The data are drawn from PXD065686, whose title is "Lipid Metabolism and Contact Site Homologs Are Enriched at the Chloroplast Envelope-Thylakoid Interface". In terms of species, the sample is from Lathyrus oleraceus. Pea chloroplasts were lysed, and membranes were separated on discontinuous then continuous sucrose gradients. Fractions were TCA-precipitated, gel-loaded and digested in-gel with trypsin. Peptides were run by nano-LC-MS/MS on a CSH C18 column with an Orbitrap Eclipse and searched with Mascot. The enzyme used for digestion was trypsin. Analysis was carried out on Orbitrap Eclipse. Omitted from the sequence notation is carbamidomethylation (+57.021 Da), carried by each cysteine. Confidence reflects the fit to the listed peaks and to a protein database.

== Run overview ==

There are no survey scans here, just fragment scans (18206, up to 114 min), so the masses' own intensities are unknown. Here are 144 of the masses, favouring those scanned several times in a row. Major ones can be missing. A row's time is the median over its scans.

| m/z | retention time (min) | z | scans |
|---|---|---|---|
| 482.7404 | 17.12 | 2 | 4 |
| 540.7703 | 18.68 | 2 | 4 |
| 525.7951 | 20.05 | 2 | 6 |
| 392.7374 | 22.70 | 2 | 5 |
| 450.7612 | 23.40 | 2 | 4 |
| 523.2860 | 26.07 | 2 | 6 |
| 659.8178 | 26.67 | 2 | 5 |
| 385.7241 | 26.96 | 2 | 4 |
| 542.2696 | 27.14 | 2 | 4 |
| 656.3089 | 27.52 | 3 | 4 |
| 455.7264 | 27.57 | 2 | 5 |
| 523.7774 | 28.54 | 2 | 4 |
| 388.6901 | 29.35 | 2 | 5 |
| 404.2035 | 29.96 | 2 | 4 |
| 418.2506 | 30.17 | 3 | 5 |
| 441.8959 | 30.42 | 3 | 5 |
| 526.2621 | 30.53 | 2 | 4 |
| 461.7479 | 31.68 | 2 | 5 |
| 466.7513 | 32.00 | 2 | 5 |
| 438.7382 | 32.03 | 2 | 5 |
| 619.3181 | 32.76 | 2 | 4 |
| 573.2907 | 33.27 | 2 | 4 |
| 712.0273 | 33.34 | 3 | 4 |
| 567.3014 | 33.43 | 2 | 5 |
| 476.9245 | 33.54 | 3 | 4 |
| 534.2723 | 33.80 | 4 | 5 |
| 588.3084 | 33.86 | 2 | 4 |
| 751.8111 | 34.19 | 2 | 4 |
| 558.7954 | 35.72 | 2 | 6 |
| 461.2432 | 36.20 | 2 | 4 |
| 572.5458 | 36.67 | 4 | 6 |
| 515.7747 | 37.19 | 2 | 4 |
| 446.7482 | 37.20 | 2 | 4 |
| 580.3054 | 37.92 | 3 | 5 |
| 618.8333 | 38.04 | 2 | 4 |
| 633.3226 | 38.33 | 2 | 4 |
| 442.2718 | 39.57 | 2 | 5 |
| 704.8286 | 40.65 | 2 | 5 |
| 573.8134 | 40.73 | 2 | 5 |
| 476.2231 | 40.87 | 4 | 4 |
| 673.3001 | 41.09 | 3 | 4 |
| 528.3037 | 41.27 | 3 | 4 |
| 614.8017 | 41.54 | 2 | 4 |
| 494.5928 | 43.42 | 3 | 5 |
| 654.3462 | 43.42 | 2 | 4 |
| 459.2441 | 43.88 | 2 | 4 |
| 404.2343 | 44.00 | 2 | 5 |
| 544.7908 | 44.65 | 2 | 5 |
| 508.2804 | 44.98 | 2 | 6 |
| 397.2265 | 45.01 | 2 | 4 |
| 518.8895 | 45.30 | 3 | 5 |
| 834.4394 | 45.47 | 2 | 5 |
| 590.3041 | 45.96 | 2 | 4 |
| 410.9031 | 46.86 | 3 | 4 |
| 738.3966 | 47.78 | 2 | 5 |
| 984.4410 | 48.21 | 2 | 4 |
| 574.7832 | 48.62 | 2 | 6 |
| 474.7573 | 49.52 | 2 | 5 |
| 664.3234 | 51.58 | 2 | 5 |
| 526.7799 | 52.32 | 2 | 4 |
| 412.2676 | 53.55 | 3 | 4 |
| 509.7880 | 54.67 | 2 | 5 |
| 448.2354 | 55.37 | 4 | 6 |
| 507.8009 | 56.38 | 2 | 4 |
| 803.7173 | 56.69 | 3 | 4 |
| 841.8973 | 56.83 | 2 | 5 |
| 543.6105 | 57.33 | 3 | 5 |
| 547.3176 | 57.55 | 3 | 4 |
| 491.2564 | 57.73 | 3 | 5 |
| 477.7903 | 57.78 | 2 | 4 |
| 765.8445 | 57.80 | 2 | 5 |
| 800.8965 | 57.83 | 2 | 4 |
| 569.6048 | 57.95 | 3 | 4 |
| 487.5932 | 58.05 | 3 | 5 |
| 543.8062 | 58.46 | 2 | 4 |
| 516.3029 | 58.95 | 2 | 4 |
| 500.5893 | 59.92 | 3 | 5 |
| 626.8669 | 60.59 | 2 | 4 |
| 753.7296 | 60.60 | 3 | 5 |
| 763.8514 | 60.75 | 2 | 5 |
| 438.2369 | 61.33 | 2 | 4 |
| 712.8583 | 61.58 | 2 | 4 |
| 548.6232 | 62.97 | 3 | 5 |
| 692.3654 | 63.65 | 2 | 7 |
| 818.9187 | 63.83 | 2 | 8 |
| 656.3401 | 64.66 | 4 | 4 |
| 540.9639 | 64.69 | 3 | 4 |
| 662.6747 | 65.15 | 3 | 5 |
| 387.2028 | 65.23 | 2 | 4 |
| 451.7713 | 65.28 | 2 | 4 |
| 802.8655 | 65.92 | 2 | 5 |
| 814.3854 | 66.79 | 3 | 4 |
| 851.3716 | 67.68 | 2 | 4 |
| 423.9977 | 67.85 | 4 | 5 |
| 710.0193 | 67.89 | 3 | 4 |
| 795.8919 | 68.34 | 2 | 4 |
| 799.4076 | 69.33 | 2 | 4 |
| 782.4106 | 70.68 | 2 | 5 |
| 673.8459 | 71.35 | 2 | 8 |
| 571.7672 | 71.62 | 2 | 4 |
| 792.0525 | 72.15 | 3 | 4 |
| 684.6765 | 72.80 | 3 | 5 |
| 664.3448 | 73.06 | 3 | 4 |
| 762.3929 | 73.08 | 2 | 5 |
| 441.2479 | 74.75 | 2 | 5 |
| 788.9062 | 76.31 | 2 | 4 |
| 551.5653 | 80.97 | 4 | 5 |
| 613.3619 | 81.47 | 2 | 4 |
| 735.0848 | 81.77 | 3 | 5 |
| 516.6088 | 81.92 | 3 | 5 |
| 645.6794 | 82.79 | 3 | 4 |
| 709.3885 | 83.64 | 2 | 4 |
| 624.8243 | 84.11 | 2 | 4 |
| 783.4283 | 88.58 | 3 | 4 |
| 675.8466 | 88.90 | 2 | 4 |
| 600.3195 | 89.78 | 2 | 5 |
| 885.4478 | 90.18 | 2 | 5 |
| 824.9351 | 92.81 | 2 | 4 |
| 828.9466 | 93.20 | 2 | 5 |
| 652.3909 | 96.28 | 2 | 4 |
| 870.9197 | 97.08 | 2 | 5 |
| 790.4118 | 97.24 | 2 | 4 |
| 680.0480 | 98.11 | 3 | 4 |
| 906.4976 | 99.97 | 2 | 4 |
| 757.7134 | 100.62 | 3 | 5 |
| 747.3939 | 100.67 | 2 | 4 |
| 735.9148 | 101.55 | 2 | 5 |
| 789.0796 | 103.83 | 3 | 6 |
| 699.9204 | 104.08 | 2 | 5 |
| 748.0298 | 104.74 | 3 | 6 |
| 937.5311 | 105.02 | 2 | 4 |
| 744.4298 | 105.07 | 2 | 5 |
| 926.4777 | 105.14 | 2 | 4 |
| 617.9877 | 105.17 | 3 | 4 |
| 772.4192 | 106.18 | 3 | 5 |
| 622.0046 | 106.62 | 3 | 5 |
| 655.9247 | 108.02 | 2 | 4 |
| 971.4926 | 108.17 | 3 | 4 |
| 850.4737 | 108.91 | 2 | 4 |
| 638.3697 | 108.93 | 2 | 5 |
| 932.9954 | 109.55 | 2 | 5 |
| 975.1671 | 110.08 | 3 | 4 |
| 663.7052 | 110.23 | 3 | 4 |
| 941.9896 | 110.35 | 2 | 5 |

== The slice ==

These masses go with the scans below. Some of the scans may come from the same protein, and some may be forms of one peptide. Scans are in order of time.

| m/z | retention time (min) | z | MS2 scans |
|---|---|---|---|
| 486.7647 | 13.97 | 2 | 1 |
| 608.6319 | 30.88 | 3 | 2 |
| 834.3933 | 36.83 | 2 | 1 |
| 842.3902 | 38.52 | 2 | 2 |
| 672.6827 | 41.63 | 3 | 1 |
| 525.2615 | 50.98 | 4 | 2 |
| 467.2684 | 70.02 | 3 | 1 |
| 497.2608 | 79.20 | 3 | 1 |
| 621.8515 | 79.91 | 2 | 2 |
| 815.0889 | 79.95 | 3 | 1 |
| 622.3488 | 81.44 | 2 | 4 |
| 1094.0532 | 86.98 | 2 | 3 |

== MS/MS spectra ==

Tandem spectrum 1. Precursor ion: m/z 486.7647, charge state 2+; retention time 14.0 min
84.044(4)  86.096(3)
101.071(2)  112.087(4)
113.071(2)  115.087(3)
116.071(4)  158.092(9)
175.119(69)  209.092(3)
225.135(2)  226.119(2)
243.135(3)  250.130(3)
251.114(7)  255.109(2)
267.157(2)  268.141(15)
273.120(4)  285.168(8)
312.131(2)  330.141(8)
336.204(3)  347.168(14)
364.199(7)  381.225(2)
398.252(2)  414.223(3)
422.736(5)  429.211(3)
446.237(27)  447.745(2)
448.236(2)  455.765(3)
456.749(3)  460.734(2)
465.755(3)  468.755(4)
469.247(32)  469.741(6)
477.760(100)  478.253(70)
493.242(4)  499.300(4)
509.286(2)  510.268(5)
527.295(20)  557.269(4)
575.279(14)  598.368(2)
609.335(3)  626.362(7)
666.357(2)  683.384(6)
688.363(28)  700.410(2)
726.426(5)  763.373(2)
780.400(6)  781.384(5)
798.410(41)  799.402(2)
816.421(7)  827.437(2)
Annotated peaks:
ion	m/z
y1	175.12
y3	347.17
y4	446.24
y5	575.28
y6	688.36
y7++	422.74
b2	285.17
b3	398.25
b4	527.30
b5	626.36
b6	683.38
b7	798.41
y1-NH3	158.09
y2-NH3	273.12
y3-NH3	330.14
y4-NH3	429.21
y5-H2O	557.27
y7-NH3	827.44
y7-NH3++	414.22
b2-H2O	267.16
b2-NH3	268.14
b3-NH3	381.23
b4-H2O	509.29
b4-NH3	510.27
b5-NH3	609.34
b6-NH3	666.36
b7-H2O	780.40
b7-NH3	781.38
a1	101.07
a4	499.30
a5	598.37
prec-H2O++	477.76
prec-NH3++	478.25
int LE	243.14
imm. E-H2O	84.04
imm. L/I	86.10
imm. R-NH3	112.09
Best hit: QRLEVGDR
Reliability: very high, 99%

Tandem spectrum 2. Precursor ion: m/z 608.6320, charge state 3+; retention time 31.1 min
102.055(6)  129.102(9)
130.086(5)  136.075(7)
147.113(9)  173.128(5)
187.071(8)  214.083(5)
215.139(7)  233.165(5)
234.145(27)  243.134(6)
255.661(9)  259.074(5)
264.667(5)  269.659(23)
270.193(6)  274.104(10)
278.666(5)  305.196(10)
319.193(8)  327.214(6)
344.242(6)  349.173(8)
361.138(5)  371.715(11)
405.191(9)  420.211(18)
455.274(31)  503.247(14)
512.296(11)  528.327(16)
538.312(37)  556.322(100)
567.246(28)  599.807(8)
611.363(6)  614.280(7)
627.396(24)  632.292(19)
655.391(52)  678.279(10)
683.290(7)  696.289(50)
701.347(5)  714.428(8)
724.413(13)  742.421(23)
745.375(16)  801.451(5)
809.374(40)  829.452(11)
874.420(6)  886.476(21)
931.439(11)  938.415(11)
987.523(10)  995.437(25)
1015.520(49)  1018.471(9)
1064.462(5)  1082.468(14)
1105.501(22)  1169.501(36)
Annotated peaks:
ion	m/z
y1	147.11
y2	234.15
y3	349.17
y4	420.21
y5	567.25
y6	696.29
y7	809.37
y7++	405.19
y8	938.42
y9	995.44
y10	1082.47
y11	1169.50
b2	270.19
b3	327.21
b4	455.27
b5	556.32
b5++	278.67
b6	655.39
b7	742.42
b7++	371.72
b8	829.45
b9	886.48
b10	1015.52
y1-H2O	129.10
y1-NH3	130.09
y5-CH4SO	503.25
y6-CH4SO	632.29
y6-H2O	678.28
y7-CH4SO	745.38
y8-CH4SO	874.42
y9-CH4SO	931.44
y10-CH4SO	1018.47
y10-H2O	1064.46
y11-CH4SO	1105.50
b5-H2O	538.31
b5-H2O++	269.66
b6-H2O++	319.19
b7-H2O	724.41
a5	528.33
a6	627.40
a7	714.43
a10	987.52
int GE	187.07
int EL-CO	215.14
int EL	243.13
int SGE	274.10
int SSGE	361.14
imm. E	102.06
Best hit: RLGQTVSSGELEM(ox)ADSK
Reliability: very high, 99%

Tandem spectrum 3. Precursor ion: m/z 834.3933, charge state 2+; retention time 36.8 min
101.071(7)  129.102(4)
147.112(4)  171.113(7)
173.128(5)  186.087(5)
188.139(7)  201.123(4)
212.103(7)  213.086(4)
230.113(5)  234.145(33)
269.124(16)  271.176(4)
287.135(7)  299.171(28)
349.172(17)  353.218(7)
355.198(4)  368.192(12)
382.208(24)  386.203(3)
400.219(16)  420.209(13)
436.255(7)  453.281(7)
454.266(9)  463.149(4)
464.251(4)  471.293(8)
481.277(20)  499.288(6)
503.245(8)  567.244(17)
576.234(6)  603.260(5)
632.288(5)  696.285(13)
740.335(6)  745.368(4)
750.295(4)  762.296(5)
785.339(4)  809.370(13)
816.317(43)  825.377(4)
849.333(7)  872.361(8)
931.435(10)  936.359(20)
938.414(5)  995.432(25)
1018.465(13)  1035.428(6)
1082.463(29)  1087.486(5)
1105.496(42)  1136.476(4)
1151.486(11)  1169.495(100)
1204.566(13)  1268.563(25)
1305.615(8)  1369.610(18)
Compared with scan 2, this peptide measures about 156.10 Da lighter. Recurring here: scan 2's y4, y5, y6, y7, y8, y9, y10 and y11. Moved by the same mass: scan 2's b3 to 171.11 (b2 here), b4 to 299.17 (b3 here), b5 to 400.22 (b4 here), b6 to 499.29 (b5 here).
Annotated peaks:
ion	m/z
y1	147.11
y2	234.15
y3	349.17
y4	420.21
y5	567.24
y6	696.29
y7	809.37
y8	938.41
y9	995.43
y10	1082.46
y11	1169.50
y12	1268.56
y13	1369.61
b2	171.11
b3	299.17
b4	400.22
b5	499.29
y1-H2O	129.10
y5-CH4SO	503.25
y6-CH4SO	632.29
y7-CH4SO	745.37
y9-CH4SO	931.44
y10-CH4SO	1018.47
y11-CH4SO	1105.50
y11-H2O	1151.49
y12-CH4SO	1204.57
y13-CH4SO	1305.62
y14-H2O++	740.34
b4-H2O	382.21
b5-H2O	481.28
a3	271.18
a5	471.29
prec-H2O++	825.38
int TV-CO	173.13
int GQ	186.09
int TV	201.12
int QT-H2O	212.10
int QT	230.11
int GQT-H2O	269.12
int GQT	287.14
int GQTV	386.20
int EM(ox)AD	463.15
imm. Q	101.07
Best hit: LGQTVSSGELEM(ox)ADSK
Reliability: very high, 99%

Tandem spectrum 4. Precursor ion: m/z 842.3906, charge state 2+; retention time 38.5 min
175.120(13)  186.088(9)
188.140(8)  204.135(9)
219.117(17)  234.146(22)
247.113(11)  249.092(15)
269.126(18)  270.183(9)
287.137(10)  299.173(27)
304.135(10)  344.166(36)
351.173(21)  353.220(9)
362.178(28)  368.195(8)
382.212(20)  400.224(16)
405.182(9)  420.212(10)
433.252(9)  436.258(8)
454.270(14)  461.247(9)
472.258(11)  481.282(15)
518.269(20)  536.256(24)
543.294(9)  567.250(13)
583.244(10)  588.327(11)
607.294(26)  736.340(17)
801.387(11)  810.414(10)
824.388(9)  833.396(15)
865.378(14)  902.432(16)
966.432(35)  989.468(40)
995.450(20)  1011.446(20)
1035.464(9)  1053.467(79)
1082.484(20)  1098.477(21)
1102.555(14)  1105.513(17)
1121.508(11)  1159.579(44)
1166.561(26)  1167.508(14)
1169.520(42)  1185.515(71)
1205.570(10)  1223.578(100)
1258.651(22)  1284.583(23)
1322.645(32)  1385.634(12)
Compared with scan 3, this peptide measures about 15.99 Da heavier. Recurring here: scan 3's b3, b4, y2 and y4. Moved by the same mass: scan 3's y5 to 583.24, y9 to 1011.45, y10 to 1098.48, y11 to 1185.52, y12 to 1284.58.
Annotated peaks:
ion	m/z
y2	234.15
y4	420.21
y5	583.24
y9	1011.45
y10	1098.48
y11	1185.52
y12	1284.58
y13	1385.63
b3	299.17
b4	400.22
y11-H2O	1167.51
b4-H2O	382.21
b5-H2O	481.28
prec-H2O++	833.40
int GQT-H2O	269.13
int GQT	287.14
Best hit: LGQTVSSGELEM(diox)ADSK
Reliability: high, 90%

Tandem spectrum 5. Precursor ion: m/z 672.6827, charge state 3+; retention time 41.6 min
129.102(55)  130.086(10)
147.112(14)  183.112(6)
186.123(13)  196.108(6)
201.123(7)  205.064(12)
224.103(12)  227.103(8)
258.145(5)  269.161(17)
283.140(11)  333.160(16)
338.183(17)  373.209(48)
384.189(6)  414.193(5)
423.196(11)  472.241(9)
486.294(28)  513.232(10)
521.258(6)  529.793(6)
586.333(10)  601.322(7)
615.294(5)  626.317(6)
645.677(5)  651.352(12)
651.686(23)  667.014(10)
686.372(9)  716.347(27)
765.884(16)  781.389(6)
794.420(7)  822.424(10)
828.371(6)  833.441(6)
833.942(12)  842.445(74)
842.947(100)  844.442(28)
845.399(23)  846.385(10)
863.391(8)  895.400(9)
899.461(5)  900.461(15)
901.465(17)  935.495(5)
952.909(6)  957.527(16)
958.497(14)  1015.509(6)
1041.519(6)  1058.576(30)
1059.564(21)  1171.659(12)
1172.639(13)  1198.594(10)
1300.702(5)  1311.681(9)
Annotated peaks:
ion	m/z
y1	147.11
y3	373.21
y4	486.29
y5	601.32
y7	844.44
y8	957.53
y9	1058.58
y9++	529.79
y10	1171.66
y10++	586.33
y15++	842.45
b2	205.06
b3	333.16
b6	615.29
b7	716.35
b8++	423.20
b12	1300.70
b14++	765.88
b15++	822.42
y1-H2O	129.10
y1-NH3	130.09
y2-H2O	258.15
y15-H2O++	833.44
b3-CH4SO	269.16
b8-CH4SO	781.39
b8-H2O++	414.19
b10-H2O++	521.26
prec-CH4SO+++	651.35
prec-NH3+++	667.01
int GK	186.12
int PE	227.10
int PGQ	283.14
int PGQT	384.19
int QTEI	472.24
int PGQTE	513.23
int PGQTEI	626.32
prec-CH4SO+++ isotope	651.69
y15-H2O++ isotope	833.94
y15++ isotope	842.95
Best hit: M(ox)GKPGQTEITLKDDLPEK
Reliability: very high, 99%

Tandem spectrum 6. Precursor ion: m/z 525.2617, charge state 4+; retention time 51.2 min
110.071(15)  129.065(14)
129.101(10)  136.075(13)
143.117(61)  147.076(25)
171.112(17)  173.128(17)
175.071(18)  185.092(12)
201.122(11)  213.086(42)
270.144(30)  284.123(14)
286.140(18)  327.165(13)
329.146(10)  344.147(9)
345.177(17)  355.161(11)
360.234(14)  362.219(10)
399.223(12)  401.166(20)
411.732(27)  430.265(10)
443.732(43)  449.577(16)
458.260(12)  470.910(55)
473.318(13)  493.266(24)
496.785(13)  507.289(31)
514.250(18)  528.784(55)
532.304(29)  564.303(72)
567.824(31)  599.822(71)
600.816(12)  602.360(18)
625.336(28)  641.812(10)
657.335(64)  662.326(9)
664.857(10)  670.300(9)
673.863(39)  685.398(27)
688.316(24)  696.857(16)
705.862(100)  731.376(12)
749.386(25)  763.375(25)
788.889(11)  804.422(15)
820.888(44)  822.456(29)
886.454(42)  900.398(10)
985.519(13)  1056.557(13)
Annotated peaks:
ion	m/z
y3	360.23
y4	473.32
y5	602.36
y7	886.45
y7++	443.73
y8	985.52
y8++	493.27
y9	1056.56
y9++	528.78
y10++	564.30
y11++	599.82
y12++	657.34
y13++	705.86
y13+++	470.91
y14++	763.38
y15++	820.89
b2	175.07
b4	345.18
b5	458.26
b7	688.32
b9	900.40
y1-H2O	129.10
y6-CH4SO	685.40
y7-CH4SO	822.46
y7-CH4SO++	411.73
y9-CH4SO++	496.79
y10-CH4SO++	532.30
y11-CH4SO++	567.82
y12-CH4SO++	625.34
y13-CH4SO++	673.86
y13-H2O++	696.86
y14-CH4SO++	731.38
y15-CH4SO++	788.89
b3-H2O	270.14
b4-H2O	327.17
b7-H2O	670.30
a2	147.08
a5	430.27
int LG-CO	143.12
int LG	171.11
int SL-CO	173.13
int DP-CO	185.09
int SL	201.12
int DP	213.09
int PDA	284.12
int GLD	286.14
int DAAA	329.15
int LDD	344.15
int PDAA	355.16
int LGLD	399.22
int GLDD	401.17
imm. H	110.07
Best hit: SSLGLDDPDAAAVHM(ox)EIGRK
Reliability: very high, 99%

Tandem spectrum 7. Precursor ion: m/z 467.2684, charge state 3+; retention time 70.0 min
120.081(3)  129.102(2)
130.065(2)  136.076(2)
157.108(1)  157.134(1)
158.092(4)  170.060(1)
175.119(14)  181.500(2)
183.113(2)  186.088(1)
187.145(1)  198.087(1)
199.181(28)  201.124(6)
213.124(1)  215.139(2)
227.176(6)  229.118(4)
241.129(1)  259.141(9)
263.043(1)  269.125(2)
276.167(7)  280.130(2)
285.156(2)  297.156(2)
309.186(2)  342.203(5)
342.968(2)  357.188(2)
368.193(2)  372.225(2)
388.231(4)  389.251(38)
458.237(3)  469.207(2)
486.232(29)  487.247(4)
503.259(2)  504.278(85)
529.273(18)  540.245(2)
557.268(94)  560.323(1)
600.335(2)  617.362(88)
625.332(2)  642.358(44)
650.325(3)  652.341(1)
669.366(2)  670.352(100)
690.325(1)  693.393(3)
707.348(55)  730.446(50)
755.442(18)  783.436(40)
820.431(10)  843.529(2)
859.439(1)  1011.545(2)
Annotated peaks:
ion	m/z
y1	175.12
y2	276.17
y3	389.25
y4	504.28
y5	617.36
y5++	309.19
y6	730.45
y7	843.53
b3	357.19
b4	486.23
b5	557.27
b6	670.35
b7	783.44
b9	1011.55
y1-H2O	157.11
y1-NH3	158.09
y2-NH3	259.14
y3-NH3	372.23
y4-NH3	487.25
y5-NH3	600.34
b2-NH3	269.13
b4-NH3	469.21
b5-NH3	540.25
b6-H2O	652.34
a4	458.24
a5	529.27
a6	642.36
a7	755.44
int IT-CO	187.15
int IL-CO	199.18
int LD-CO	201.12
int IT	215.14
int IL	227.18
int LD	229.12
int LLD	342.20
Best hit: REAEAILLDITR
Reliability: very high, 99%

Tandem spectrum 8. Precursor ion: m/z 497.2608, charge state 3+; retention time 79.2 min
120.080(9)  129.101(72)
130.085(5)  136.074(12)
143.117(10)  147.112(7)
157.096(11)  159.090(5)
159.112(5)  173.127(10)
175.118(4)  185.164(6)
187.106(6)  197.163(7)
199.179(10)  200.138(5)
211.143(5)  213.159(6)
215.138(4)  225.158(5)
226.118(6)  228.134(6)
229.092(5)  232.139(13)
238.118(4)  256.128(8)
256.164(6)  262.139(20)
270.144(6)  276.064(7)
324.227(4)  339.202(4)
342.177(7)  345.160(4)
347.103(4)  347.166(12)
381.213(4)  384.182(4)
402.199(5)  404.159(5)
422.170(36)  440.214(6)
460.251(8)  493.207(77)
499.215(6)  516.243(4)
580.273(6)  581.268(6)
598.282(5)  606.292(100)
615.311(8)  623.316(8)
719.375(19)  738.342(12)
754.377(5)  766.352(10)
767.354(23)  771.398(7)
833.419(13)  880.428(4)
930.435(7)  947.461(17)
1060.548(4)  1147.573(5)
Annotated peaks:
ion	m/z
y1	147.11
y2	262.14
y3	422.17
y4	493.21
y5	606.29
y6	719.38
y7	833.42
y8	947.46
y9	1060.55
y10	1147.57
b2	157.10
b3	256.16
b8	771.40
y1-NH3	130.09
y3-H2O	404.16
y8-NH3	930.44
b8-NH3	754.38
a2	129.10
int VS-CO	159.11
int VS	187.11
int LN-CO	200.14
int LN	228.13
int NN	229.09
int CD	276.06
int LNN	342.18
int LAC	345.16
int ACD	347.10
int SSLN	402.20
Best hit: GVVSSLNNLLACDK
Reliability: very high, 99%

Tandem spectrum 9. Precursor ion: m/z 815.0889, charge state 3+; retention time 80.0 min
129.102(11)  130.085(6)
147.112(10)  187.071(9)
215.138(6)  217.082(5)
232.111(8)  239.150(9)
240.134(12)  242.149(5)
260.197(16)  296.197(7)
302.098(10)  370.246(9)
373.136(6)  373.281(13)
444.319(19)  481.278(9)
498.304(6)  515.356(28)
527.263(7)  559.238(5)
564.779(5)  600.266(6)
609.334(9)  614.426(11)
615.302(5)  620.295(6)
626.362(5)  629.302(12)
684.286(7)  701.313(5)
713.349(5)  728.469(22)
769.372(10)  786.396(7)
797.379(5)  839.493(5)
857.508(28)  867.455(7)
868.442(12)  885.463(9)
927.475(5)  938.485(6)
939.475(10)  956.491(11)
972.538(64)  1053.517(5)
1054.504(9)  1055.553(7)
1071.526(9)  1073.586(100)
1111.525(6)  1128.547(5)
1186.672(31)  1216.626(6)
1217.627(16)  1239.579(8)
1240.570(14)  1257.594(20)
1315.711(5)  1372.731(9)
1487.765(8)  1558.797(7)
Annotated peaks:
ion	m/z
y1	147.11
y2	260.20
y3	373.28
y4	444.32
y5	515.36
y6	614.43
y7	728.47
y8	857.51
y9	972.54
y10	1073.59
y11	1186.67
y12	1315.71
y13	1372.73
y14	1487.77
y15	1558.80
b3	370.25
b4	498.30
b5	626.36
b6	786.40
b7	885.46
b8	956.49
b9	1071.53
b10	1128.55
b10++	564.78
b11	1257.59
b11++	629.30
y1-H2O	129.10
y1-NH3	130.09
y8-H2O	839.49
b2-H2O	239.15
b2-NH3	240.13
b4-NH3	481.28
b5-NH3	609.33
b6-NH3	769.37
b7-H2O	867.46
b7-NH3	868.44
b8-H2O	938.49
b8-NH3	939.48
b9-H2O	1053.52
b9-NH3	1054.50
b9-H2O++	527.26
b10-NH3	1111.53
b11-H2O	1239.58
b11-NH3	1240.57
b11-H2O++	620.30
int AD	187.07
int LT	215.14
int TD	217.08
int LQ	242.15
int DGE	302.10
int ADGE	373.14
Best hit: QKLQQCVADGELTDENVAALLK
Reliability: very high, 99%

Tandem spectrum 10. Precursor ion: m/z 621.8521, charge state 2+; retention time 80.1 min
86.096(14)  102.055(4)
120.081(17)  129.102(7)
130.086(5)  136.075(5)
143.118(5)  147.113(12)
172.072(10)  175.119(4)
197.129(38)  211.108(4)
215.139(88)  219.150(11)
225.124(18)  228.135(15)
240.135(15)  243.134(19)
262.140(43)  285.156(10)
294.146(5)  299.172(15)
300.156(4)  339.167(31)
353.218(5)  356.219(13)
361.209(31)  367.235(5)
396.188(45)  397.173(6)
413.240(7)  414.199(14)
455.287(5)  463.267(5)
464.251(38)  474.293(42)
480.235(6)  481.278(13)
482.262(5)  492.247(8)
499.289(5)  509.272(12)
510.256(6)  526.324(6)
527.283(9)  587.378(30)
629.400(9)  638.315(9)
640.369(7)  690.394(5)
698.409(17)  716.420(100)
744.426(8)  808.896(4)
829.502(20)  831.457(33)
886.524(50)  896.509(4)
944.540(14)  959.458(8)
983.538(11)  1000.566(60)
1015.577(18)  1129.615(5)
Annotated peaks:
ion	m/z
y1	147.11
y2	262.14
y3	361.21
y4	474.29
y5	587.38
y6	716.42
y7	829.50
y8	886.52
y9	1000.57
b2	243.13
b4	414.20
b5	527.28
y1-H2O	129.10
y1-NH3	130.09
y6-H2O	698.41
y9-NH3	983.54
b2-H2O	225.12
b3-H2O	339.17
b4-H2O	396.19
b4-NH3	397.17
b5-H2O	509.27
b5-NH3	510.26
b6-H2O	638.32
a1	102.06
a2	215.14
a5	499.29
int NG	172.07
int LN	228.14
int LNG	285.16
int GIE	300.16
int IEI	356.22
int GIEI	413.24
int EILV	455.29
imm. L/I	86.10
Best hit: ELNGIEILVDK
Reliability: very high, 99%

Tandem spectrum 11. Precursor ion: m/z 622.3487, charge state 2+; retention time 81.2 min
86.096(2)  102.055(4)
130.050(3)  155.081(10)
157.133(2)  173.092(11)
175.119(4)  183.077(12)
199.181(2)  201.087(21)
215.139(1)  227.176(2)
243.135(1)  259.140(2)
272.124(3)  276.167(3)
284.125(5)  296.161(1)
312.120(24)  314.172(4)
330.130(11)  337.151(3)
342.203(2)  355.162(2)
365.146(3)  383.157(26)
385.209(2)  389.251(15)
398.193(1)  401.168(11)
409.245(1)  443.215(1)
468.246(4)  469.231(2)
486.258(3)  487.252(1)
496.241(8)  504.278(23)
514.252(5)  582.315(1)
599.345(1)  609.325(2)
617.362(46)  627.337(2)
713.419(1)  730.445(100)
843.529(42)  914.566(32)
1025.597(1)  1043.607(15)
Compared with scan 7, this peptide measures about 156.10 Da lighter. Recurring here: that scan's y1, y2, y3, y4, y5, y6 and y7. Moved by the same mass: scan 7's b3 to 201.09 (b2 here), b4 to 330.13 (b3 here), b5 to 401.17 (b4 here), b6 to 514.25 (b5 here), b7 to 627.34 (b6 here).
Annotated peaks:
ion	m/z
y1	175.12
y2	276.17
y3	389.25
y4	504.28
y5	617.36
y6	730.45
y7	843.53
y8	914.57
y9	1043.61
b2	201.09
b3	330.13
b4	401.17
b5	514.25
b6	627.34
y2-NH3	259.14
y4-NH3	487.25
y6-NH3	713.42
y9-H2O	1025.60
b2-H2O	183.08
b3-H2O	312.12
b4-H2O	383.16
b5-H2O	496.24
b6-H2O	609.33
a1	102.06
a2	173.09
a5	486.26
a6	599.35
int IL-CO	199.18
int IT	215.14
int IL	227.18
int AEA	272.12
int EAI-H2O	296.16
int EAI	314.17
int LLD	342.20
int AEAI	385.21
imm. L/I	86.10
Best hit: EAEAILLDITR
Reliability: very high, 99%

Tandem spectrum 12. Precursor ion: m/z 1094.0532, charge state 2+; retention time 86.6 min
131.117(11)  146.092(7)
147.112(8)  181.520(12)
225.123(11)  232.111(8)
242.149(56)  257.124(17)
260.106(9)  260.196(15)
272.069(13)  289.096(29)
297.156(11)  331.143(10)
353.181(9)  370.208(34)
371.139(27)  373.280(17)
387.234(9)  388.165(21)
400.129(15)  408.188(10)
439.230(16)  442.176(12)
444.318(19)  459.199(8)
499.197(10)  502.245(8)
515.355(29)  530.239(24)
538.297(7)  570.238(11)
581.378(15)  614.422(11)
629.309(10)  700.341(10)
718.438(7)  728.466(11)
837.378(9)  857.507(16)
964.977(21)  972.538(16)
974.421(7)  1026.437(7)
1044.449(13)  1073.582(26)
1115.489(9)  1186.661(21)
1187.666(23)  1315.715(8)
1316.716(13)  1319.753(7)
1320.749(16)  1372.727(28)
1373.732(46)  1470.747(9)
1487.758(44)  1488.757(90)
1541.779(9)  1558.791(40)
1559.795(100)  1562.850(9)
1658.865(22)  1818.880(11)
Against scan 9, the neutral mass is about 256.15 Da lighter. The peaks in common include that scan's y8, y9, y10, y11, y12, y13, y14 and y15. Shifted by that mass: that scan's b4 to 242.15 (b2 here), b5 to 370.21 (b3 here), b6 to 530.24 (b4 here), b7 to 629.31 (b5 here), b8 to 700.34 (b6 here).
Annotated peaks:
ion	m/z
y1	147.11
y2	260.20
y3	373.28
y4	444.32
y5	515.36
y6	614.42
y7	728.47
y8	857.51
y9	972.54
y10	1073.58
y11	1186.66
y12	1315.72
y13	1372.73
y14	1487.76
y15	1558.79
b2	242.15
b3	370.21
b4	530.24
b5	629.31
b6	700.34
y15-NH3	1541.78
b2-NH3	225.12
b3-NH3	353.18
a4	502.25
int CV-CO	232.11
int QQ	257.12
int CV	260.11
int QC	289.10
int CVA	331.14
int QCV	388.17
int QCVA	459.20
y11 isotope	1187.67
y12 isotope	1316.72
Best hit: LQQCVADGELTDENVAALLK
Reliability: very high, 99%

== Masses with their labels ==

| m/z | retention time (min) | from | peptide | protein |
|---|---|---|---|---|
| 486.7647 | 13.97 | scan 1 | QRLEVGDR | TIC110 |
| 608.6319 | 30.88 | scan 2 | RLGQTVSSGELEM(ox)ADSK | TIC110 |
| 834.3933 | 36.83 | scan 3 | LGQTVSSGELEM(ox)ADSK | TIC110 |
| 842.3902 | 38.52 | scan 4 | LGQTVSSGELEM(diox)ADSK | TIC110 |
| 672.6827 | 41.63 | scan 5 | M(ox)GKPGQTEITLKDDLPEK | a variant or close relative of TIC110 |
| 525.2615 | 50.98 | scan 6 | SSLGLDDPDAAAVHM(ox)EIGRK | TIC110 |
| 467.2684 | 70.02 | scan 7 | REAEAILLDITR | TIC110 |
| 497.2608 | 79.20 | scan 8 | GVVSSLNNLLACDK | a variant or close relative of TIC110 |
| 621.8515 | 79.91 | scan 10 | ELNGIEILVDK | TIC110 |
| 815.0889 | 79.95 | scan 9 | QKLQQCVADGELTDENVAALLK | TIC110 |
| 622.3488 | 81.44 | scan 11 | EAEAILLDITR | TIC110 |
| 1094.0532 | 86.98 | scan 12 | LQQCVADGELTDENVAALLK | TIC110 |

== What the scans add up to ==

- Scans 1, 2, 3, 4, 5, 6, 7, 8, 9, 10, 11 and 12: 11 peptides of Protein TIC110, chloroplastic (TIC110, O24303) or of its close relatives.